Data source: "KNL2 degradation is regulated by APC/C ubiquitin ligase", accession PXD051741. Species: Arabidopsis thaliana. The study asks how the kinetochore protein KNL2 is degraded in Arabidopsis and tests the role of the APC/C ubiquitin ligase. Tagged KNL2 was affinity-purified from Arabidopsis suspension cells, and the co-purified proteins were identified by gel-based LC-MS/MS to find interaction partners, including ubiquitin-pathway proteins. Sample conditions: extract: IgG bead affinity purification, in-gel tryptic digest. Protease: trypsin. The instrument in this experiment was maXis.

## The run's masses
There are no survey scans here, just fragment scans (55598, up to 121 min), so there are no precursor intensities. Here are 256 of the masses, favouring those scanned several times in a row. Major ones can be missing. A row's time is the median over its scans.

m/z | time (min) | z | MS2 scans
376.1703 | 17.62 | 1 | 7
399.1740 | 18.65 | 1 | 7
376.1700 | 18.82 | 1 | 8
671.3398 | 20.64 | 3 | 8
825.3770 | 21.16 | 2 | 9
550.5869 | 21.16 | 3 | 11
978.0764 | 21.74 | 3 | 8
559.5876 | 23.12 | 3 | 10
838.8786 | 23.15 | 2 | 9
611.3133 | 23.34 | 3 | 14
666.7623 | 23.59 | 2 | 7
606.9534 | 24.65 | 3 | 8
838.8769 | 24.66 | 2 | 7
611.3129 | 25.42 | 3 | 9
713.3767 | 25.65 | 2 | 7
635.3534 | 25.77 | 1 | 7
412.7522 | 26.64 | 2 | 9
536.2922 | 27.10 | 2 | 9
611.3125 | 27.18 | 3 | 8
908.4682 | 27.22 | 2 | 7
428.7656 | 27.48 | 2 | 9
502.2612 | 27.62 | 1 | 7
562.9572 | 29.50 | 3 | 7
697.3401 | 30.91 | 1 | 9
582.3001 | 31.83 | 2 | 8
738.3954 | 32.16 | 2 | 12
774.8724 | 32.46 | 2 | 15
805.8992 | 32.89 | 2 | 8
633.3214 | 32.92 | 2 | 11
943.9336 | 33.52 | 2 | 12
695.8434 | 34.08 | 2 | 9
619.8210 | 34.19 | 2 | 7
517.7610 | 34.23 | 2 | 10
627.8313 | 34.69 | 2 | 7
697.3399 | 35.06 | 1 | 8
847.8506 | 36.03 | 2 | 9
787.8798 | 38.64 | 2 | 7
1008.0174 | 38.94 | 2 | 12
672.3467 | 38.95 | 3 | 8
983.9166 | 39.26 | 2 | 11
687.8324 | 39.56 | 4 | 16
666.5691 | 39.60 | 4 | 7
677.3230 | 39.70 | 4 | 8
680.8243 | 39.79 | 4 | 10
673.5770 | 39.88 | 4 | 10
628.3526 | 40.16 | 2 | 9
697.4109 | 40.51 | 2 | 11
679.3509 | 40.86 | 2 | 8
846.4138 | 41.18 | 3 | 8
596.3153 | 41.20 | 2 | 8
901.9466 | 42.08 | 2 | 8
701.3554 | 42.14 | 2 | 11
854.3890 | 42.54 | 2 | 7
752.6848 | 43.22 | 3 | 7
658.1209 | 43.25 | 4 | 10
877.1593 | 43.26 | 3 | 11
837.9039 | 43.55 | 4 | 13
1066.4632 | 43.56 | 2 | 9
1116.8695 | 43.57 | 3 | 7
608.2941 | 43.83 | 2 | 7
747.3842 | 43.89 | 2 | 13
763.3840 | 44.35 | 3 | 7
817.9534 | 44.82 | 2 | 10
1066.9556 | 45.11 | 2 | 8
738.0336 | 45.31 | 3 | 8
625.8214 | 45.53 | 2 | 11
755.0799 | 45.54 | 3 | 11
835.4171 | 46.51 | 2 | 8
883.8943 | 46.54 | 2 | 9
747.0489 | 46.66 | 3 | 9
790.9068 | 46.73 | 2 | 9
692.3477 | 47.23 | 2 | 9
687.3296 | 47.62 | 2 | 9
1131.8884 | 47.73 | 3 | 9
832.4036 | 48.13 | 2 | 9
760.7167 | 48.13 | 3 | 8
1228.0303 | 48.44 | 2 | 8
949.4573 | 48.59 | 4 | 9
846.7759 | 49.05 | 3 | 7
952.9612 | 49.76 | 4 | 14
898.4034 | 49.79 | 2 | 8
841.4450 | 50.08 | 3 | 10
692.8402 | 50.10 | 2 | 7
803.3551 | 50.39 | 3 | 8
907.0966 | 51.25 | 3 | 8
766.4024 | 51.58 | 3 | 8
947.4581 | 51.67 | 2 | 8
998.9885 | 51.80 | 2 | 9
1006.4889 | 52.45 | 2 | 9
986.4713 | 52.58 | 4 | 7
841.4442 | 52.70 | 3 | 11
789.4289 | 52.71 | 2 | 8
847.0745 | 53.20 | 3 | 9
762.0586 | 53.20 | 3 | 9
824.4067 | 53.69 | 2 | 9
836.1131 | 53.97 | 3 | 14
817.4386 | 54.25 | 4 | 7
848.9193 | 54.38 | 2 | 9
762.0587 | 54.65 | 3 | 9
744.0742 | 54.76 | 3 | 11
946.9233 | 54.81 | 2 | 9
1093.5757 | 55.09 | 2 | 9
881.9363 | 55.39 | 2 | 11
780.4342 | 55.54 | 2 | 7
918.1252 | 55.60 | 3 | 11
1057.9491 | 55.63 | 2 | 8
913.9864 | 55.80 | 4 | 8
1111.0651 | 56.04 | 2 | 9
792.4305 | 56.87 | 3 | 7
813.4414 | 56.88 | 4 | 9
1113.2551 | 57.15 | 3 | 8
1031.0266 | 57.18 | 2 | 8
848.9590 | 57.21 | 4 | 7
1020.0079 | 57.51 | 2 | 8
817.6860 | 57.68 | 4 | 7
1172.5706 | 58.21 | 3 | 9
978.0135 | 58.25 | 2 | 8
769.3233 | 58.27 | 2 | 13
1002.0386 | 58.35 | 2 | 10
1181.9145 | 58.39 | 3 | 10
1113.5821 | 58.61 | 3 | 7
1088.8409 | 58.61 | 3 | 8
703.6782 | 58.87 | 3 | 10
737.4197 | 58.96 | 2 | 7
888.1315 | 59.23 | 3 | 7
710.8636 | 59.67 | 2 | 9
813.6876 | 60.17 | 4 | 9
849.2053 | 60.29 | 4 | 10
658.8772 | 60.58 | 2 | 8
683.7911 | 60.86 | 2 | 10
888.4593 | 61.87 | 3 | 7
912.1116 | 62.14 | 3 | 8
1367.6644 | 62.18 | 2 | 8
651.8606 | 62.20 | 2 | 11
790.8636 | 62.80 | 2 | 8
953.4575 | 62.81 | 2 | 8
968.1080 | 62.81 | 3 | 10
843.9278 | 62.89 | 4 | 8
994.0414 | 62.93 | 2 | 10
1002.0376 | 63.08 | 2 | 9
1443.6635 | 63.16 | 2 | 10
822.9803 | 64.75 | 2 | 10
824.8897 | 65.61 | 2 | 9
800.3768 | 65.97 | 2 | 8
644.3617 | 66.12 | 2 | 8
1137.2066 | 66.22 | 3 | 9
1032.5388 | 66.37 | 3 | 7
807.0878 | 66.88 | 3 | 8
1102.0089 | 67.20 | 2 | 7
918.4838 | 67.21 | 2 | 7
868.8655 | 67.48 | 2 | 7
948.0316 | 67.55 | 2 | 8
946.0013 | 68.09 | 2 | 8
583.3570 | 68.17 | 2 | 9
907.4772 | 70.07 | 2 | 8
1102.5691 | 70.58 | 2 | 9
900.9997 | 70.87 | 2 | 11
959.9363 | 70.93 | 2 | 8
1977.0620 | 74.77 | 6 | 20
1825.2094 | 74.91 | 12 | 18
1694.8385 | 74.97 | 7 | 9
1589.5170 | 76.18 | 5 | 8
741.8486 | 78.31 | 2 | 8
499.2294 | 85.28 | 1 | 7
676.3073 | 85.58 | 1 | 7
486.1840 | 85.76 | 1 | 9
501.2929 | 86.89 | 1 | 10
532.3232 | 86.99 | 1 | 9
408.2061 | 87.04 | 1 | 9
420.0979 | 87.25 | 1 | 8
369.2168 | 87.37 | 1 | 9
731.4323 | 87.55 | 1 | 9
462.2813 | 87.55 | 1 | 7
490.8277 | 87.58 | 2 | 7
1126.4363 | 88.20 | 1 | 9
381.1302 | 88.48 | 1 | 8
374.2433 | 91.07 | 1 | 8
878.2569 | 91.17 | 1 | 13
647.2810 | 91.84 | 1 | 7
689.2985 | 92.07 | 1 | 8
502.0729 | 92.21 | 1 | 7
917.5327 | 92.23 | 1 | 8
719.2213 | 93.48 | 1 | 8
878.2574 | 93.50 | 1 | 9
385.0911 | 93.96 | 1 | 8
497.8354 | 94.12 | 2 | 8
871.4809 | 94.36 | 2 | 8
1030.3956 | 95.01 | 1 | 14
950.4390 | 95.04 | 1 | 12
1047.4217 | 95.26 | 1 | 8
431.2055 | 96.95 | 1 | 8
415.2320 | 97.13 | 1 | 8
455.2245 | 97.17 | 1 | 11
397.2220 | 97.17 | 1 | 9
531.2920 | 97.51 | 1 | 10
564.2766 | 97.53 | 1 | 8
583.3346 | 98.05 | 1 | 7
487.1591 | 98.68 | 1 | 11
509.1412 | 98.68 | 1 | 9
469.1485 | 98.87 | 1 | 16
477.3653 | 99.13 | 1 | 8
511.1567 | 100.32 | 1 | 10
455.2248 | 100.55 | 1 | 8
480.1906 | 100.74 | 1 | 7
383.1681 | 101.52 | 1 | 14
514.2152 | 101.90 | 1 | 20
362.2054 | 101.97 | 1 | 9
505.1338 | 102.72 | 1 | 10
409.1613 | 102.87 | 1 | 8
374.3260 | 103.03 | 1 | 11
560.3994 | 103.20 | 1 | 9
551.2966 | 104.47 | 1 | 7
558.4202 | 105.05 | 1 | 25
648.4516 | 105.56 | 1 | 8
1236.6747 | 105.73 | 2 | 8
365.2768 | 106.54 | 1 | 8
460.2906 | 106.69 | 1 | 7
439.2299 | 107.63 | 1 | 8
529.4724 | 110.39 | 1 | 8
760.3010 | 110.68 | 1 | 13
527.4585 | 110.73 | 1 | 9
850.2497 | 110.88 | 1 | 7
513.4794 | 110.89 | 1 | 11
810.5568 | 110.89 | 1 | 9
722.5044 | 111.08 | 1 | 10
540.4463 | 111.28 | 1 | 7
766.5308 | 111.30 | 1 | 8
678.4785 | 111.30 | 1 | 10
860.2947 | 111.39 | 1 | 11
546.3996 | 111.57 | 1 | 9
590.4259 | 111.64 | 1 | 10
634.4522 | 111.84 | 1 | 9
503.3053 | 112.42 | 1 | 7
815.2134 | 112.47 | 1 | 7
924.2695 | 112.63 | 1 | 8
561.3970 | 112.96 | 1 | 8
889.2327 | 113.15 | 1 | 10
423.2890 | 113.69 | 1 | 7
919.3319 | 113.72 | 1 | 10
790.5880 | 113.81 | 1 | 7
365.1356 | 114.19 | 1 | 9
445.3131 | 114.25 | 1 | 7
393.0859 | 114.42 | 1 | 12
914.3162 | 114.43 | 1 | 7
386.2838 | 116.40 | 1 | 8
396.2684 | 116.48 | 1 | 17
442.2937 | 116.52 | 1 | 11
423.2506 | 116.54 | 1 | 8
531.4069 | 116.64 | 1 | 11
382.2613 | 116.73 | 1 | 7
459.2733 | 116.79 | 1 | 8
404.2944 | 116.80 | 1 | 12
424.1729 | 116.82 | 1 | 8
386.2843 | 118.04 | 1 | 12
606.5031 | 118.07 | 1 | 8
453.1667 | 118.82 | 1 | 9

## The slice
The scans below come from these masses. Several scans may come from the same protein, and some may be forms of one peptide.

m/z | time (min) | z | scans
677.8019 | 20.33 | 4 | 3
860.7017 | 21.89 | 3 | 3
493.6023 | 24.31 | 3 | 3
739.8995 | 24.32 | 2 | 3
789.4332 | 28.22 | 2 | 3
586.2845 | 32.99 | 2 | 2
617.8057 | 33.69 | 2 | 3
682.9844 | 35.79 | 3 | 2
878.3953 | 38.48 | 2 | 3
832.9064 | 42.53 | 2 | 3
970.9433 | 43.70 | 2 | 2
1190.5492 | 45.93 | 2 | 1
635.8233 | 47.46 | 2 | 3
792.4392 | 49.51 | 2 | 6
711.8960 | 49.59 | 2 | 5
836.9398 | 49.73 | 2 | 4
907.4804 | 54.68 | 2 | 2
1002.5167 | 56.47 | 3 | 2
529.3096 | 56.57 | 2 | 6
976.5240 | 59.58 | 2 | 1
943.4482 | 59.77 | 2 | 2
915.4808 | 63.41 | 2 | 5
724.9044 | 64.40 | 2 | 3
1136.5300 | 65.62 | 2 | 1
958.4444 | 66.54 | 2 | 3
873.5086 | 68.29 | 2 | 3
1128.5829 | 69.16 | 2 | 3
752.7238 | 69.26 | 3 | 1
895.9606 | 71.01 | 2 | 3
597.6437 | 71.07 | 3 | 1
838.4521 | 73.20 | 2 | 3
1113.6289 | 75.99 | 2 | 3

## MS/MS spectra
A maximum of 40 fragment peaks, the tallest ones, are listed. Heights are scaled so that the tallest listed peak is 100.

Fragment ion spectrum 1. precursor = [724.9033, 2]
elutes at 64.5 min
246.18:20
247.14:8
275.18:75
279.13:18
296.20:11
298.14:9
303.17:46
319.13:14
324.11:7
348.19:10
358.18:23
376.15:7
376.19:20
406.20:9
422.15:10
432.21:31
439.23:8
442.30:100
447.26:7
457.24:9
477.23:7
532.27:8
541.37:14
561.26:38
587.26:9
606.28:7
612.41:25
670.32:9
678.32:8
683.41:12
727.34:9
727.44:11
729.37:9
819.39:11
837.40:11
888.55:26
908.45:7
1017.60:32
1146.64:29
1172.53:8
Assignments: y2 +VK (246.18) | y4 +PV (442.30) | y5 +V (541.37) | y6 +A (612.41) | y8 +YL (888.55) | y9 +E (1017.60) | y10 +E (1146.64) | b2 +(+26)-IY (303.17) | b3 +E (432.21) | b4 +E (561.26) | b6 +YL (837.40) | b7 +A (908.45) | b6-H2O (819.39) | a2 (275.18) | int(VPV) (296.20) | int(YEE) (422.15) | int(YLAV) (447.26)
Proposed peptides:
1) (+26)-IYEEYLAVPVVK (good, 85%)
Source protein: Proline--tRNA ligase, cytoplasmic (At3g62120, Q9M1R2)

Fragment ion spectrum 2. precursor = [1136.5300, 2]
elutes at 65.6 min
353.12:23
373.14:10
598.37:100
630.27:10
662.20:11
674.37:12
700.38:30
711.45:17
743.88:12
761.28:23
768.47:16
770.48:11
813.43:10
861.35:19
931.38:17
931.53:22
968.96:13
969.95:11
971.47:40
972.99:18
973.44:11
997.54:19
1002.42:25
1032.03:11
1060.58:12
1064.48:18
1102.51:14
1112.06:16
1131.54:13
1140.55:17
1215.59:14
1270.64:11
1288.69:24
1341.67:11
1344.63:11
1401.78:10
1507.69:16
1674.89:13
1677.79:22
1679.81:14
Assignments: y5 (700.38) | y8 +PSL (997.54) | y11 +SAD (1270.64) | y12 +A (1341.67) | b6 (662.20) | b7 +V (761.28) | b9 +VA (931.38) | b10 +A (1002.42)
Proposed peptides:
1) (ac)-M(ox)NGGDEVVAASADPSLPLEWR (good, 90%)
Source protein: Serine/threonine protein phosphatase 2A 55 kDa regulatory subunit B alpha isoform (PP2AB1, Q38821)

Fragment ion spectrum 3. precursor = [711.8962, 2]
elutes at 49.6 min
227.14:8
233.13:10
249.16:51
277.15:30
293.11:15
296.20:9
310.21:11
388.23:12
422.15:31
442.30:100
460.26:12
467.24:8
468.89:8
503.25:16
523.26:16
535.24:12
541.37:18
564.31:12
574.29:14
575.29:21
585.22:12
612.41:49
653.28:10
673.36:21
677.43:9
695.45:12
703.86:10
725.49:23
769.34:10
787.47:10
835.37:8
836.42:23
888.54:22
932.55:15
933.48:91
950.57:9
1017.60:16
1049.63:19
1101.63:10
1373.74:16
Compared with scan 1, the neutral mass is about 26.01 Da lighter. Shared peaks include scan 1's y4, y5, y6 and y9. Moved by the same mass: scan 1's b2 to 277.15, b4 to 535.24.
Assignments: y4 (442.30) | y5 +V (541.37) | y6 +A (612.41) | y7 +L (725.49) | y9 +EY (1017.60) | b2 +IY (277.15) | b4 +EE (535.24) | a2 (249.16) | int(VPV) (296.20) | int(YEE) (422.15) | int(YEEY) (585.22)
Proposed peptides:
1) IYEEYLAVPVVK (firm, 99%)
Source protein: Proline--tRNA ligase, cytoplasmic (At3g62120, Q9M1R2)

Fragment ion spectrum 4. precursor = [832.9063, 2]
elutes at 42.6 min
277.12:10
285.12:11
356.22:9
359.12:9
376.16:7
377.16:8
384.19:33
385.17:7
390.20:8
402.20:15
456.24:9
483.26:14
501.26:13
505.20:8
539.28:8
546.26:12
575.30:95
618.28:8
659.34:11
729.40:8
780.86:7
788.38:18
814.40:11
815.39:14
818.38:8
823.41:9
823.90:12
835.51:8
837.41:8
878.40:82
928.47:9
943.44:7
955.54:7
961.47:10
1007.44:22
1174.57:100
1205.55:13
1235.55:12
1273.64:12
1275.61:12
Assignments: y9 (961.47) | y11 +WQ (1275.61) | b2 +EF (277.12) | b3 +L (390.20) | y8-NH3 (815.39) | prec-H2O(2+) (823.90)
Proposed peptides:
1) EFLWQEGHTAFATK (tentative, 60%)
2) AILMDLEPGTM(ox)DSVR via the M+1 peak (speculative, 10%)
Source protein: Proline--tRNA ligase, cytoplasmic (At3g62120, Q9M1R2), if the peptide is right

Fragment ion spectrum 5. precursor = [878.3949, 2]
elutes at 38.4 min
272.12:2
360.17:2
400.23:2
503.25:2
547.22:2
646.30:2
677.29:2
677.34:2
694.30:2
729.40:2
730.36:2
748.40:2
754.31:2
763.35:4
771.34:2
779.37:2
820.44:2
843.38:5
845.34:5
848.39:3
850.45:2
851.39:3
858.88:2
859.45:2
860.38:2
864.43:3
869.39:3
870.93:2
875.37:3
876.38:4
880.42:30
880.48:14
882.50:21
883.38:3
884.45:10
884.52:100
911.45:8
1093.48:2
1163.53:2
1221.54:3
Assignments: y7 (911.45) | y9 +HD (1163.53) | y12(2+) +FQS (763.35) | b7 (845.34) | prec-H2O(2+) (869.39)
Proposed peptides:
1) TEFQSHDPEFDYLK (tentative, 60%)
Source protein: Serine/threonine protein phosphatase 2A 55 kDa regulatory subunit B alpha isoform (PP2AB1, Q38821), if the peptide is right

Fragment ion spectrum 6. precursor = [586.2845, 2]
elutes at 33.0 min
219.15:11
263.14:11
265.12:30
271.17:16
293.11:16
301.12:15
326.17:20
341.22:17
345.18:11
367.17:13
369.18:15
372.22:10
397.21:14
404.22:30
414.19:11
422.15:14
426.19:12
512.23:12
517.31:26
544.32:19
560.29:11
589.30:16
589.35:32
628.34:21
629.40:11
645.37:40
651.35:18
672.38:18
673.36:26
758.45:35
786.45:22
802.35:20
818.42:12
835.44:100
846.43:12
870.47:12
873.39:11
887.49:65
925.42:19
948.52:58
Assignments: y3 +YSK (397.21) | y4 +D (512.23) | y8 (925.42) | a2 (219.15)
Proposed peptides:
1) FVDNALDYSK (good, 90%)
Source protein: Thiamine biosynthetic bifunctional enzyme TH1, chloroplastic (TH1, Q5M731)

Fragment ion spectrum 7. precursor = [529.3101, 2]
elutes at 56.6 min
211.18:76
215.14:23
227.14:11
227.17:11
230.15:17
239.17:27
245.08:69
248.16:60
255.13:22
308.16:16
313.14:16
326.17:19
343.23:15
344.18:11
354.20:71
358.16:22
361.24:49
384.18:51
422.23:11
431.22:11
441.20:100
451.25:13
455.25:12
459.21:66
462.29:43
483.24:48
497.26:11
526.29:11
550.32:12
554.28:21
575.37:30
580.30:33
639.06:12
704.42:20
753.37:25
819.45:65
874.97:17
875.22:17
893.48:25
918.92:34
Assignments: y2 +TK (248.16) | y2-H2O (230.15) | b5-H2O (550.32)
Proposed peptides:
1) VKPGWKGGTK (tentative, 60%)
Source protein: Chaperone DnaJ C-terminal domain-containing protein (AN1_LOCUS3746, A0A654EG06), if the peptide is right

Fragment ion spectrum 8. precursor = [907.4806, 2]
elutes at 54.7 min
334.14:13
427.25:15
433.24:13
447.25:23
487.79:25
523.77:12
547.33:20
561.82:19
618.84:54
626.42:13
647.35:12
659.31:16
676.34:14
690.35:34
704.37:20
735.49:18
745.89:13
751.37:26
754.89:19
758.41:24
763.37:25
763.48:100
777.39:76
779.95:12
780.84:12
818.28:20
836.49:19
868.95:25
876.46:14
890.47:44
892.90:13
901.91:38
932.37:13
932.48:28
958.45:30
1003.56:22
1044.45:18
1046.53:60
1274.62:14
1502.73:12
Assignments: y2 +WE (334.14) | y8 (958.45) | y11 +TSK (1274.62) | y13 +DI (1502.73) | b4 (427.25)
Proposed peptides:
1) VVLDITSKPPSTIEWE (good, 90%)
Source protein: GMP synthase [glutamine-hydrolyzing] (AXX17_At1g57100, A0A178W8M8)

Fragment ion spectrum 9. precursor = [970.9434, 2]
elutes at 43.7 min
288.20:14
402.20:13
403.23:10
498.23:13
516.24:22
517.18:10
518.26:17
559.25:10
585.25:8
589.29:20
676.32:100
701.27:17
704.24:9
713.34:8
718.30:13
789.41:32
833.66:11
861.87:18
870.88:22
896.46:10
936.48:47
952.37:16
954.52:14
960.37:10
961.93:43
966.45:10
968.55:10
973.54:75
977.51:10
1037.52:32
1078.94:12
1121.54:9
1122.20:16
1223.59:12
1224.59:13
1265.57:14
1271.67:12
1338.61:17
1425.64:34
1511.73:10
Assignments: y2 +LR (288.20) | y3 +D (403.23) | y4 +D (518.26) | y5 +A (589.29) | y6 +S (676.32) | y7 +I (789.41) | y8 +F (936.48) | y9 +T (1037.52) | y11 +GE (1223.59) | y12 +D (1338.61) | y13 +S (1425.64) | y16(2+) +SNN (870.88) | b4 (402.20) | b5 +N (516.24) | b7 +SD (718.30) | b12 (1265.57) | y16-H2O(2+) (861.87) | b5-H2O (498.23) | b7-NH3 (701.27) | prec-H2O(2+) (961.93) | y11 M+1 (1224.59)
Proposed peptides:
1) SISNNSDGETFISADDLR (firm, 99%)
Source protein: Serine/threonine protein phosphatase 2A 55 kDa regulatory subunit B alpha isoform (PP2AB1, Q38821)

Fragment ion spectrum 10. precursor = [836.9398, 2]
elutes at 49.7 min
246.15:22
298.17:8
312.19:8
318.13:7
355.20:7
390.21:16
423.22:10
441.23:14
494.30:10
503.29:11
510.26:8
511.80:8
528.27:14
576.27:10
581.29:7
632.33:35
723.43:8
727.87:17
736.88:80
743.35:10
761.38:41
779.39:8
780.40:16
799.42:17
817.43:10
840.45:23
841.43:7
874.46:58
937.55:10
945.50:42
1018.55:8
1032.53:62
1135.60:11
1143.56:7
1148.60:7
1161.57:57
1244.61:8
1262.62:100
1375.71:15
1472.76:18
Assignments: y3 +QSR (390.21) | y4 +L (503.29) | y5 +E (632.33) | y6 +E (761.38) | y7 +I (874.46) | y8 +A (945.50) | y9 +S (1032.53) | y10 +E (1161.57) | y10(2+) (581.29) | y11 +T (1262.62) | y12 +I (1375.71) | y13 +P (1472.76) | y13(2+) (736.88) | y14(2+) +S (780.40) | b3 +ISP (298.17) | b8 (799.42) | y10-H2O (1143.56) | y11-H2O (1244.61) | y13-H2O(2+) (727.87) | b5-H2O (494.30) | int(PIT) (312.19) | int(TES) (318.13) | int(PITE) (441.23) | int(PITES) (528.27)
Proposed peptides:
1) ISPITESAIEELQSR (firm, 99%)
Source protein: La-related protein 6B (LARP6B, O80567)

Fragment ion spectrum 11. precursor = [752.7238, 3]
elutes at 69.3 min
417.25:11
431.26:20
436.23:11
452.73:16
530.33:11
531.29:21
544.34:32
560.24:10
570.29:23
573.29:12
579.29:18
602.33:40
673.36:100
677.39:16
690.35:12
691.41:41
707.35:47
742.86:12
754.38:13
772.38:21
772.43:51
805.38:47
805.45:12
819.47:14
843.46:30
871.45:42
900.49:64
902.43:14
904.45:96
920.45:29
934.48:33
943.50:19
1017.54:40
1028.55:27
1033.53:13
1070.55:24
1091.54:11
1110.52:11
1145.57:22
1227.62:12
Assignments: y4 (531.29) | y5 +A (602.33) | y6 +A (673.36) | y7 +V (772.43) | y8 +A (843.46) | y9 +G (900.49) | y10 +Q (1028.55) | b7 (772.38) | b8 +V (871.45) | b10 +AQ (1070.55) | b7-H2O (754.38)
Proposed peptides:
1) LPEGFEVVAQSAQGAVAALENR (good, 90%)
Source protein: GMP synthase [glutamine-hydrolyzing] (AXX17_At1g57100, A0A178W8M8)

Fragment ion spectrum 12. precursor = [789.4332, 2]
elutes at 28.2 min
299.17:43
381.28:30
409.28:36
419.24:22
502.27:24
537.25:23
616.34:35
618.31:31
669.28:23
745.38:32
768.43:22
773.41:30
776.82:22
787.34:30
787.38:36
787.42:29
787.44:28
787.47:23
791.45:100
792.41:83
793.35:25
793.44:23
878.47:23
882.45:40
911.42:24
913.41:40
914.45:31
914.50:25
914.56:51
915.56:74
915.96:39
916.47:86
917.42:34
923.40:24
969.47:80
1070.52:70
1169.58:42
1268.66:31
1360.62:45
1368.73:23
Assignments: y6 (616.34) | y7 +E (745.38) | y8 +H (882.45) | y9 +S (969.47) | y10 +T (1070.52) | y11 +V (1169.58) | y12 +V (1268.66) | b4 (409.28) | a4 (381.28)
Proposed peptides:
1) LPVVVTSHESSPVAR (firm, 99%)
Source protein: Serine/threonine protein phosphatase 2A 55 kDa regulatory subunit B alpha isoform (PP2AB1, Q38821)

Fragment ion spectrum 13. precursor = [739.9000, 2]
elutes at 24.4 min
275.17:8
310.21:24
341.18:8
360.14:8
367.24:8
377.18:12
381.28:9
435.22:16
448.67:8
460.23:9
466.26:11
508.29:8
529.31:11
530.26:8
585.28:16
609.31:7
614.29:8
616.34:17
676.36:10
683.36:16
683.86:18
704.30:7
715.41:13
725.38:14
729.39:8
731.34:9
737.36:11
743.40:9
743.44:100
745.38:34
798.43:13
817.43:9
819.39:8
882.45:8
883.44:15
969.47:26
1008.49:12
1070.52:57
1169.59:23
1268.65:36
Assignments: y5 (529.31) | y6 +S (616.34) | y7 +E (745.38) | y8 +H (882.45) | y9 +S (969.47) | y10 +T (1070.52) | y11 +V (1169.59) | y12 +V (1268.65) | y13(2+) +P (683.36) | b3 +LPV (310.21) | y13(2+) M+1 (683.86)
Proposed peptides:
1) LPVVTSHESSPVAR (firm, 99%)
Source protein: a variant or close relative of Serine/threonine protein phosphatase 2A 55 kDa regulatory subunit B alpha isoform (PP2AB1, Q38821)

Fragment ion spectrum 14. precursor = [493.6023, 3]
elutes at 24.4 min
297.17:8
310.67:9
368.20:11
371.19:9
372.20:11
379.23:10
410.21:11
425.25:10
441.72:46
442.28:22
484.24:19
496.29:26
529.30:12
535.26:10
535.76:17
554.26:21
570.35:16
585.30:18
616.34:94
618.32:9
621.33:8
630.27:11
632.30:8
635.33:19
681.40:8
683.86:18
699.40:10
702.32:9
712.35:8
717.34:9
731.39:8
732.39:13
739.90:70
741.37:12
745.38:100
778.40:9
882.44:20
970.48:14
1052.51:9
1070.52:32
Same neutral mass as scan 13, in a different charge state and at about the same time. The peaks in common include that scan's y6, y7, y8 and y10.
Assignments: y4 (442.28) | y6 +SS (616.34) | y7 +E (745.38) | y8 +H (882.44) | y8(2+) (441.72) | y10 +TS (1070.52) | y10(2+) (535.76) | y11(2+) +V (585.30) | y4-NH3 (425.25) | y10-H2O (1052.51) | prec(2+) (739.90) | int(PVVTSH) (621.33)
Proposed peptides:
1) LPVVTSHESSPVAR (firm, 99%)
Source protein: a variant or close relative of Serine/threonine protein phosphatase 2A 55 kDa regulatory subunit B alpha isoform (PP2AB1, Q38821)

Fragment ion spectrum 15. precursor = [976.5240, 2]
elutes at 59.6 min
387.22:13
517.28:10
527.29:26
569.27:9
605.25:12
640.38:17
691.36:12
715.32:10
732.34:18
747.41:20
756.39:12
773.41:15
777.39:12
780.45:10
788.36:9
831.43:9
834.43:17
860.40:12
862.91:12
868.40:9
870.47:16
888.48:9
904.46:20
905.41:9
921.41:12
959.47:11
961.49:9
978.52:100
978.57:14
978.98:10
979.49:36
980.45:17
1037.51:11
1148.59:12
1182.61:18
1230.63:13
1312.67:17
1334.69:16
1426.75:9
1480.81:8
Assignments: y5 (527.29) | y6 +L (640.38) | y13 (1480.81) | b12 (1312.67)
Proposed peptides:
1) N(deam)SVGLTQQEILQLPTGPR (tentative, 50%)
Source protein: Eukaryotic translation initiation factor 4B1 (EIF4B1, Q9LIN5), if the peptide is right

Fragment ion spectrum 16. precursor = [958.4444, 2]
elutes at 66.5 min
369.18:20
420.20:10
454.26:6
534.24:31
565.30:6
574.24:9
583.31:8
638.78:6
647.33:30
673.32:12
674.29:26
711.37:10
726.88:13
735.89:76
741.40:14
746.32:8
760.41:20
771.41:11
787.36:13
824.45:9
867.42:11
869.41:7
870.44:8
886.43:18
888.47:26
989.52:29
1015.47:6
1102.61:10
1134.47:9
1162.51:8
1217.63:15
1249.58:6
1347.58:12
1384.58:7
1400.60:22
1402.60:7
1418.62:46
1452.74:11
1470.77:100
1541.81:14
Assignments: y6 (741.40) | y7 +E (870.44) | y10 +SEY (1249.58)
Proposed peptides:
1) DGFISFSEYEPPSWVR (tentative, 60%)
Source protein: Calcium-binding EF hand family protein (MAH20.14, Q9FNN0), if the peptide is right

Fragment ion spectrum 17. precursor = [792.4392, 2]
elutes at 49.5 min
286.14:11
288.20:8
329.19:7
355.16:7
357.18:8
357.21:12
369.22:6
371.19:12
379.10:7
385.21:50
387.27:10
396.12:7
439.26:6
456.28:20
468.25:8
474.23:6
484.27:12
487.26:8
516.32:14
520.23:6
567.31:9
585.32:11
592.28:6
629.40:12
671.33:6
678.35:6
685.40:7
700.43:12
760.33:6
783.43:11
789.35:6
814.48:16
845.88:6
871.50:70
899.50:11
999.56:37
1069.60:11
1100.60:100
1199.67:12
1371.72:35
Assignments: y2 +LR (288.20) | y3 +V (387.27) | y4 +E (516.32) | y5 +L (629.40) | y6 +A (700.43) | y7 +N (814.48) | y8 +G (871.50) | y9 +Q (999.56) | y10 +T (1100.60) | y11 +V (1199.67) | y13 +GD (1371.72) | b4 (385.21) | b5 +V (484.27) | b6 +T (585.32) | b6-H2O (567.31) | a4 (357.21) | a5 (456.28) | prec-H2O(2+) (783.43) | int(LGD) (286.14)
Proposed peptides:
1) VLGDVTQGNALEVLR (firm, 99%)
Source protein: GMP synthase [glutamine-hydrolyzing] (AXX17_At1g57100, A0A178W8M8)

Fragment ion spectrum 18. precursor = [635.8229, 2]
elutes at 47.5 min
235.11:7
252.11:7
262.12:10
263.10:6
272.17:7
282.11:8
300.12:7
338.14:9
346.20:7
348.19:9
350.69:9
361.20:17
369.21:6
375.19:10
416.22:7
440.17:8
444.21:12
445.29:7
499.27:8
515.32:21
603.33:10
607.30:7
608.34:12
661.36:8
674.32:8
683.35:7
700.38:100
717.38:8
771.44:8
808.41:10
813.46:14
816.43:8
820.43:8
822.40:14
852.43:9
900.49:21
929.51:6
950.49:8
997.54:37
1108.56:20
Assignments: y2 +WR (361.20) | y4 +LE (603.33) | y5 +P (700.38) | y5(2+) (350.69) | y6 +L (813.46) | y7 +S (900.49) | y8 +P (997.54) | y8(2+) (499.27) | y5-NH3 (683.35) | b5-H2O (440.17) | int(DPS-H2O) (282.11) | int(DPS) (300.12)
Proposed peptides:
1) SADPSLPLEWR (firm, 99%)
Source protein: Serine/threonine protein phosphatase 2A 55 kDa regulatory subunit B alpha isoform (PP2AB1, Q38821)

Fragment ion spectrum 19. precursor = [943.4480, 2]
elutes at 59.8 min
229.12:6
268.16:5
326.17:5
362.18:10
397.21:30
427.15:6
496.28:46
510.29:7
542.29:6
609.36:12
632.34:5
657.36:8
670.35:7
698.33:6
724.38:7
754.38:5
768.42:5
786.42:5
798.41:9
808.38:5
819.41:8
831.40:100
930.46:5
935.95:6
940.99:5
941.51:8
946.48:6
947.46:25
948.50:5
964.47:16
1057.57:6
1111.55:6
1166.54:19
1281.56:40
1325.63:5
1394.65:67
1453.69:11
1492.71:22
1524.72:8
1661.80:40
Assignments: y6 (754.38) | y12 (1453.69) | y13 +A (1524.72) | y14(2+) +L (819.41) | b3 +M(ox)TL (362.18)
Proposed peptides:
1) M(ox)TLAEDVNLEEFVMTK (fair, 75%)
2) MTLSEDVNLEEFVMTK (speculative, 15%)
Source protein: 26S proteasome regulatory subunit 4 homolog B (RPT2B, Q9SL67), if the peptide is right

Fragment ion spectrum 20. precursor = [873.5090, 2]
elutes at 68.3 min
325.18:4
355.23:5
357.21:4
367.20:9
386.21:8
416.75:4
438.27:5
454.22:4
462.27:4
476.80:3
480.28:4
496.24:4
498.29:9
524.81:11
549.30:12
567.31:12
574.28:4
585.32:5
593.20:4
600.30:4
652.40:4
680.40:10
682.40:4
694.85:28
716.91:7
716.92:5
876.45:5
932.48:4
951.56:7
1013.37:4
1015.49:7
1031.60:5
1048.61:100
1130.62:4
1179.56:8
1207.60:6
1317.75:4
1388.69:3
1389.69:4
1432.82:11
Assignments: y8 (951.56) | y9 +P (1048.61) | y9(2+) (524.81) | y13 (1432.82) | y13(2+) (716.91) | b5 (498.29) | b6 +S (585.32) | y12-H2O (1317.75) | b5-H2O (480.28) | b6-H2O (567.31) | b7-H2O (680.40)
Proposed peptides:
1) LSIPSSIPPPLENLLR (good, 90%)
Source protein: Protein KINASE OF THE OUTER CHLOROPLAST MEMBRANE 1 (KOC1, Q8RWX4)

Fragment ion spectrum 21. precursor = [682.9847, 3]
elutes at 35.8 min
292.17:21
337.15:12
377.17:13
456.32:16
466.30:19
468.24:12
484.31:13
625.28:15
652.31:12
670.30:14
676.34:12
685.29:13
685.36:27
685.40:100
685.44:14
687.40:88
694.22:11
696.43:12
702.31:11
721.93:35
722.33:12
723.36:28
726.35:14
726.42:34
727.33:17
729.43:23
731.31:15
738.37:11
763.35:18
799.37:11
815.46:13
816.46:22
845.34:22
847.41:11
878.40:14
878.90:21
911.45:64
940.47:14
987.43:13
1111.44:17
Assignments: y5 (685.36) | y7 +PE (911.45) | y12(2+) (763.35) | y14(2+) +TE (878.40) | b2 +YK (292.17) | y14(2+) M+1 (878.90)
Proposed peptides:
1) YKTEFQSHDPEFDYLK (good, 90%)
Source protein: Serine/threonine protein phosphatase 2A 55 kDa regulatory subunit B alpha isoform (PP2AB1, Q38821)

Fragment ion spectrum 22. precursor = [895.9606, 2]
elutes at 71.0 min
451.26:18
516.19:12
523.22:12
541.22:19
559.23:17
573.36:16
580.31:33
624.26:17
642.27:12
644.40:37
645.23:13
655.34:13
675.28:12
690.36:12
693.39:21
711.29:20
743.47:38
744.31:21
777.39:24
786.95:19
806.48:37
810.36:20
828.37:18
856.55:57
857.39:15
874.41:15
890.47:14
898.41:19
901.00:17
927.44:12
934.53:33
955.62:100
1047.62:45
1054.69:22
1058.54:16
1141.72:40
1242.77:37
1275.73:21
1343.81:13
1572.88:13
Assignments: y3 +LYR (451.26) | y4 +E (580.31) | y5 +L (693.39) | y6 +I (806.48) | y7 +Q (934.53) | y8 +L (1047.62) | y10 +EV (1275.73) | b5 (516.19) | b6 +E (645.23) | b7 +V (744.31) | b8 +L (857.39)
Proposed peptides:
1) AEADEEVLQILELYR (firm, 99%)
Source protein: Proline--tRNA ligase, cytoplasmic (At3g62120, Q9M1R2)

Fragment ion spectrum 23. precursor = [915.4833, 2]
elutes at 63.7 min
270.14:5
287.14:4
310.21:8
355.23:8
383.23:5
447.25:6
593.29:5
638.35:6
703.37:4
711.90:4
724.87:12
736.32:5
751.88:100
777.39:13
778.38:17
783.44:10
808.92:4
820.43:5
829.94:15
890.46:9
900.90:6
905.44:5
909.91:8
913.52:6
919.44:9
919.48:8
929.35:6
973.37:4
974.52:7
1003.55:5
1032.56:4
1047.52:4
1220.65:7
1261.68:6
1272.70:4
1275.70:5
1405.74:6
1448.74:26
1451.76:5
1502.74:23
Assignments: y13 (1502.74) | y13(2+) (751.88) | b3-H2O (310.21)
Proposed peptides:
1) ITLPPIQEYLESAEAR (tentative, 45%)
Source protein: AAA+ ATPase domain-containing protein (AXX17_At4g06290, A0A178V0J7), if the peptide is right
Likely co-fragmented peptide: ATPLPMSTLESLASSAVR, charge 2, m/z 915.98; its peaks: b3 (270.14) | b4 (383.23) | y9 (919.48) | y10 (1032.56) | y12 (1220.65) | y14 (1448.74)

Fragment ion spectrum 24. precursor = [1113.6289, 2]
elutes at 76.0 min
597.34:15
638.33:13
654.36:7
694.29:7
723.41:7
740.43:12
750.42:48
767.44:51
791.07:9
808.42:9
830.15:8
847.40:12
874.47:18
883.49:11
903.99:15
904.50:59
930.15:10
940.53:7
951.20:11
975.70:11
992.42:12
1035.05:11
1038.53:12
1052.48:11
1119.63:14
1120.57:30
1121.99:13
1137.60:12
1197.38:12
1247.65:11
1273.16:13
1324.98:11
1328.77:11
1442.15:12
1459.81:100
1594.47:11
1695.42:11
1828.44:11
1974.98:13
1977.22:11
Assignments: y8 (874.47) | y13 (1459.81) | b6 (597.34) | b7 +G (654.36) | b8 +I (767.44) | b8-NH3 (750.42)
Proposed peptides:
1) VIANQAGIPLLYVPLEAVMSK (tentative, 60%)
Source protein: AAA+ ATPase domain-containing protein (AXX17_At4g06290, A0A178V0J7), if the peptide is right

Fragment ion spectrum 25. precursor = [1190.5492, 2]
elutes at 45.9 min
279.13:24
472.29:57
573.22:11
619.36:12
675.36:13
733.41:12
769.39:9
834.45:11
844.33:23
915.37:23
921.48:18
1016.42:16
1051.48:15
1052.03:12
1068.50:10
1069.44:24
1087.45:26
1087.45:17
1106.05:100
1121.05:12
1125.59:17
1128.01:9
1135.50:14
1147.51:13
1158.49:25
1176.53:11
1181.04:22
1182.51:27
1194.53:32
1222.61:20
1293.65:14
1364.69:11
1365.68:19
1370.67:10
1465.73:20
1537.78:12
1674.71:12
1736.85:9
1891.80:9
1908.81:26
Assignments: y4 (472.29) | y5 +F (619.36) | y7 +QS (834.45) | y11 (1222.61) | y12 +A (1293.65) | y13 +A (1364.69) | y14 +T (1465.73) | y17 +AEA (1736.85) | b5 (573.22) | b8 +AAE (844.33) | b9 +A (915.37) | b10 +T (1016.42) | b11 +A (1087.45) | b12 +A (1158.49) | b17 (1674.71) | b19 +SF (1908.81) | b11-H2O (1069.44) | b19-NH3 (1891.80) | y13 M+1 (1365.68)
Proposed peptides:
1) ADEEQAAEATAATADTQSFPSLR (firm, 99%)
Source protein: Eukaryotic translation initiation factor 4B1 (EIF4B1, Q9LIN5)

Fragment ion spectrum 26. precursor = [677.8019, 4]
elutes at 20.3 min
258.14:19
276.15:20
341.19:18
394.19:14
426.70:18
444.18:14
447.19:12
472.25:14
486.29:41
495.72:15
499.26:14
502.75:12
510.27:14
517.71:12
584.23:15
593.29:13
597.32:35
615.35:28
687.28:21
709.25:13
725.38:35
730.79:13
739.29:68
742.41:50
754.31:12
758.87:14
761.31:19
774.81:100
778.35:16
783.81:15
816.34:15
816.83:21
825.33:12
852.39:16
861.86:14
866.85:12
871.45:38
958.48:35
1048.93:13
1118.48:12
Assignments: y2 +EK (276.15) | y4 +PI (486.29) | y6 +QQ (742.41) | y7 +E (871.45) | y8 +S (958.48) | b8 (852.39) | b8(2+) (426.70) | b10 +HE (1118.48) | b13(2+) +EDD (739.29) | b14(2+) +A (774.81) | b15(2+) +T (825.33) | b16(3+) +T (584.23) | y2-H2O (258.14) | y5-NH3 (597.32) | y6-NH3 (725.38) | b13-NH3(2+) (730.79) | b15-H2O(2+) (816.34) | b15-NH3(2+) (816.83) | b16-H2O(2+) (866.85)
Proposed peptides:
1) KGHDADVEHEEDDATTSEQQPIEK (good, 90%)
Source protein: La-related protein 6B (LARP6B, O80567)

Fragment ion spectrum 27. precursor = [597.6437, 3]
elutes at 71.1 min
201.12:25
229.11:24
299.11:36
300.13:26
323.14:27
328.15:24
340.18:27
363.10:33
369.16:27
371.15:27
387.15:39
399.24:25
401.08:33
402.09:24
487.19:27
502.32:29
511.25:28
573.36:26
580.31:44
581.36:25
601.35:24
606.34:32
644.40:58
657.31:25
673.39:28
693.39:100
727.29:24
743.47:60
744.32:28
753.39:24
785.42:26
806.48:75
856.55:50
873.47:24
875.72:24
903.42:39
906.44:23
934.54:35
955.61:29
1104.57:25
Same neutral mass as scan 22, at another charge and at about the same time. The peaks in common include scan 22's b7, y4, y5, y6 and y7.
Assignments: y4 (580.31) | y5 +L (693.39) | y6 +I (806.48) | y7 +Q (934.54) | b4 (387.15) | b7 +EEV (744.32)
Proposed peptides:
1) AEADEEVLQILELYR (good, 90%)
Source protein: Proline--tRNA ligase, cytoplasmic (At3g62120, Q9M1R2)

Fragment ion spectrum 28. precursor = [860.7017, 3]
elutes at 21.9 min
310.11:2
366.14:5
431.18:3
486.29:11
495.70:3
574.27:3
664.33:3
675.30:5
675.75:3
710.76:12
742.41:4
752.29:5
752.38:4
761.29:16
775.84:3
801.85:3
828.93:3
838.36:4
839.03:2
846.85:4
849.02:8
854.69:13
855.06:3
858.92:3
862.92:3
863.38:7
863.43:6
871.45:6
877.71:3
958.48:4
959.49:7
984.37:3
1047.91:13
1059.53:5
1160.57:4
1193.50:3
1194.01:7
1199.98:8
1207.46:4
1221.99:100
Against scan 26, this peptide measures about 128.10 Da lighter. The peaks in common include that scan's y4, y6, y7 and y8. Moved by the same mass, divided by the ion's charge: that scan's b14(2+) to 710.76 (b13(2+) here), b15(2+) to 761.29 (b14(2+) here).
Assignments: y4 (486.29) | y6 +QQ (742.41) | y7 +E (871.45) | y8 +S (958.48) | y9 +T (1059.53) | y10 +T (1160.57) | y21(2+) (1193.50) | b3 +GHD (310.11) | b8(2+) (431.18) | b9(2+) +E (495.70) | b13(2+) (710.76) | b14(2+) +T (761.29) | b19(2+) (1047.91) | b14-H2O(2+) (752.29) | prec-H2O(3+) (854.69)
Proposed peptides:
1) GHDADVEHEEDDATTSEQQPIEK (good, 90%)
Source protein: La-related protein 6B (LARP6B, O80567)

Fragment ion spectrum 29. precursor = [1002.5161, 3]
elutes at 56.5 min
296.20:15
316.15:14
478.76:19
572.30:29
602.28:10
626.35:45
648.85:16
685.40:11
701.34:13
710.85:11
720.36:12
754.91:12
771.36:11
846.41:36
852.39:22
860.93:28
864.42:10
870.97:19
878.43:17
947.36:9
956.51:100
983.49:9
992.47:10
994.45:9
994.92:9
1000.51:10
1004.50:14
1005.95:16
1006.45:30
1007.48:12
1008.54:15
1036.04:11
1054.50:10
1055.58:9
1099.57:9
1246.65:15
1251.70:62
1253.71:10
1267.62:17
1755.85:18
Assignments: y7 (685.40) | y10 +PSS (956.51) | y10(2+) (478.76) | y11 +V (1055.58) | y13 +PV (1251.70) | y13(2+) (626.35) | b3 +DLS (316.15) | b11 (1054.50) | b13 +NV (1267.62) | int(VPV) (296.20)
Proposed peptides:
1) DLSPPSTADAVNVTATDVPVVPSSSAPGVVR (tentative, 60%)
Source protein: Protein IQ-DOMAIN 2 (IQD2, Q93ZH7), if the peptide is right

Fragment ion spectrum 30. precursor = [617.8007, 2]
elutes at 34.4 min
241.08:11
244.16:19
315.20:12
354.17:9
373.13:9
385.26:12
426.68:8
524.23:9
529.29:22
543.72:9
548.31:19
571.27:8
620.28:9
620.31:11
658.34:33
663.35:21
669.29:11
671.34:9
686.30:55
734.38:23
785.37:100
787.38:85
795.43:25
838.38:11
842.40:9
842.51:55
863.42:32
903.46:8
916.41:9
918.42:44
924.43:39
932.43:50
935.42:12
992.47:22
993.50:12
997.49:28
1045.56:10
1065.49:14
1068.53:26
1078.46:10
Assignments: y3 +PLR (385.26) | y4 +Y (548.31) | y5 +D (663.35) | y6 +A (734.38) | y7 +E (863.42) | y8 +E (992.47) | b3-H2O (354.17)
Proposed peptides:
1) ELEEADYPLR (good, 90%)
Source protein: Serine/threonine protein phosphatase 2A 55 kDa regulatory subunit B alpha isoform (PP2AB1, Q38821)
Likely co-fragmented peptide: KPESEDVFMEEDVAPK, charge 3, m/z 617.29; its peaks: y2 (244.16) | y3 (315.20) | b5 (571.27) | y6 (658.34) | b6 (686.30) | b7 (785.37) | y7 (787.38) | y8 (918.42) | b8 (932.43) | y9 (1065.49)

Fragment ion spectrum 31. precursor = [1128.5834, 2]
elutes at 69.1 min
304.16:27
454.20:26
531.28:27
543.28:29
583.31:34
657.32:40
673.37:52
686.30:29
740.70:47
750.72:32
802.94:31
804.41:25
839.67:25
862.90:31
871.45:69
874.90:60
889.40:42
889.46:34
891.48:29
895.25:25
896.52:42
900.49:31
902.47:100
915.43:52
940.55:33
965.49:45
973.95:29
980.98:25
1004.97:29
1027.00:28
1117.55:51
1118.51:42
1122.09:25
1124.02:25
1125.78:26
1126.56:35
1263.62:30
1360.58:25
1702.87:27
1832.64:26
Same neutral mass as scan 11, at another charge and at about the same time. The peaks in common include scan 11's b8, y4, y6 and y9.
Assignments: y4 (531.28) | y6 +AA (673.37) | y9 +GAV (900.49) | b8 (871.45)
Proposed peptides:
1) LPEGFEVVAQSAQGAVAALENR (tentative, 60%)
Source protein: GMP synthase [glutamine-hydrolyzing] (AXX17_At1g57100, A0A178W8M8), if the peptide is right

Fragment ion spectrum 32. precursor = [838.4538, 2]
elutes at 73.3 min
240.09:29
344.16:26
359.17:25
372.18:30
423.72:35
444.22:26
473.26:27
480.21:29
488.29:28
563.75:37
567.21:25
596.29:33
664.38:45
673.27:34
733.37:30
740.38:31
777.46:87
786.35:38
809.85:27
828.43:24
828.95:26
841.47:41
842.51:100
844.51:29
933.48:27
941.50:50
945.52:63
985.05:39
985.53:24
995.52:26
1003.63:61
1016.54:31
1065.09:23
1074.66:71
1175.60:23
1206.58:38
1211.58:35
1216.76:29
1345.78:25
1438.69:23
Assignments: y5 (664.38) | y6 +I (777.46) | y8 +IL (1003.63) | y9 +A (1074.66) | y11 +AA (1216.76) | y12 +E (1345.78) | b7 (673.27) | b8 +I (786.35) | b10-NH3 (995.52)
Proposed peptides:
1) SNEEAAAILIQTIFR (firm, 99%)
Source protein: Protein IQ-DOMAIN 2 (IQD2, Q93ZH7)

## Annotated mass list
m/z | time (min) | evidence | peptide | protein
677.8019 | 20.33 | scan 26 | KGHDADVEHEEDDATTSEQQPIEK | LARP6B
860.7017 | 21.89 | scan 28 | GHDADVEHEEDDATTSEQQPIEK | LARP6B
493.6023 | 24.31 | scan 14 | LPVVTSHESSPVAR | a variant or close relative of PP2AB1
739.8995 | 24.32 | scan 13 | LPVVTSHESSPVAR | a variant or close relative of PP2AB1
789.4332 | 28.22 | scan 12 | LPVVVTSHESSPVAR | PP2AB1
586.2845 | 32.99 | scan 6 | FVDNALDYSK | TH1
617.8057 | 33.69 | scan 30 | ELEEADYPLR | PP2AB1
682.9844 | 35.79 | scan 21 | YKTEFQSHDPEFDYLK | PP2AB1
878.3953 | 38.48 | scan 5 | TEFQSHDPEFDYLK (uncertain) | PP2AB1, if the peptide is right
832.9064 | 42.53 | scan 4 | EFLWQEGHTAFATK (uncertain) | At3g62120, if the peptide is right
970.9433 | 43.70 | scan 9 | SISNNSDGETFISADDLR | PP2AB1
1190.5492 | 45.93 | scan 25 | ADEEQAAEATAATADTQSFPSLR | EIF4B1
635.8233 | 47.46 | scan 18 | SADPSLPLEWR | PP2AB1
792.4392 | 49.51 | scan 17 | VLGDVTQGNALEVLR | GMP synthase [glutamine-hydrolyzing] (A0A178W8M8)
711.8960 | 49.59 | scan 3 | IYEEYLAVPVVK | At3g62120
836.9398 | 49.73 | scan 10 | ISPITESAIEELQSR | LARP6B
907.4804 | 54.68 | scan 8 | VVLDITSKPPSTIEWE | GMP synthase [glutamine-hydrolyzing] (A0A178W8M8)
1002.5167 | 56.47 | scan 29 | DLSPPSTADAVNVTATDVPVVPSSSAPGVVR (uncertain) | IQD2, if the peptide is right
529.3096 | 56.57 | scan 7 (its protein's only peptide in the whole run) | VKPGWKGGTK (uncertain) | Chaperone DnaJ C-terminal domain-containing protein (A0A654EG06), if the peptide is right (rests on one peptide)
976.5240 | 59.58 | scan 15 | N(deam)SVGLTQQEILQLPTGPR (only a guess) | EIF4B1, if the peptide is right
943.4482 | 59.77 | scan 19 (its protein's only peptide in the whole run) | M(ox)TLAEDVNLEEFVMTK (uncertain) | RPT2B, if the peptide is right (rests on one peptide)
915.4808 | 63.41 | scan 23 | ITLPPIQEYLESAEAR (only a guess) | AAA+ ATPase domain-containing protein (A0A178V0J7), if the peptide is right
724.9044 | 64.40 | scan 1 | (+26)-IYEEYLAVPVVK | At3g62120
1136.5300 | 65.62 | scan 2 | (ac)-M(ox)NGGDEVVAASADPSLPLEWR | PP2AB1
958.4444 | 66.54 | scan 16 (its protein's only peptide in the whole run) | DGFISFSEYEPPSWVR (uncertain) | MAH20.14, if the peptide is right (rests on one peptide)
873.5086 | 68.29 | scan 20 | LSIPSSIPPPLENLLR | KOC1
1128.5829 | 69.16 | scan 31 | LPEGFEVVAQSAQGAVAALENR (uncertain) | GMP synthase [glutamine-hydrolyzing] (A0A178W8M8), if the peptide is right
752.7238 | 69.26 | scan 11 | LPEGFEVVAQSAQGAVAALENR | GMP synthase [glutamine-hydrolyzing] (A0A178W8M8)
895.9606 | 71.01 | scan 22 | AEADEEVLQILELYR | At3g62120
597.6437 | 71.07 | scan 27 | AEADEEVLQILELYR | At3g62120
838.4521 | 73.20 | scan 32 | SNEEAAAILIQTIFR | IQD2
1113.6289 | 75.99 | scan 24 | VIANQAGIPLLYVPLEAVMSK (uncertain) | AAA+ ATPase domain-containing protein (A0A178V0J7), if the peptide is right

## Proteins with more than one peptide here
- Scans 1, 3, 22 and 27: 2 peptides of Proline--tRNA ligase, cytoplasmic (At3g62120, Q9M1R2). These scans cover residues 213-227 and 229-240 of its 530 residues. Scan 4 may belong here too.
- Scans 2, 9, 12, 13, 14, 18, 21 and 30: 7 peptides of Serine/threonine protein phosphatase 2A 55 kDa regulatory subunit B alpha isoform (PP2AB1, Q38821) or of its close relatives. Scan 5 may belong here too.
- Scans 8, 11 and 17: 3 peptides of GMP synthase [glutamine-hydrolyzing] (AXX17_At1g57100, A0A178W8M8). These scans cover residues 149-170, 420-434 and 519-534 of its 534 residues. Scan 31 may belong here too.
- Scans 10, 26 and 28: 3 peptides of La-related protein 6B (LARP6B, O80567). These scans cover residues 271-285 and 396-419 of its 545 residues.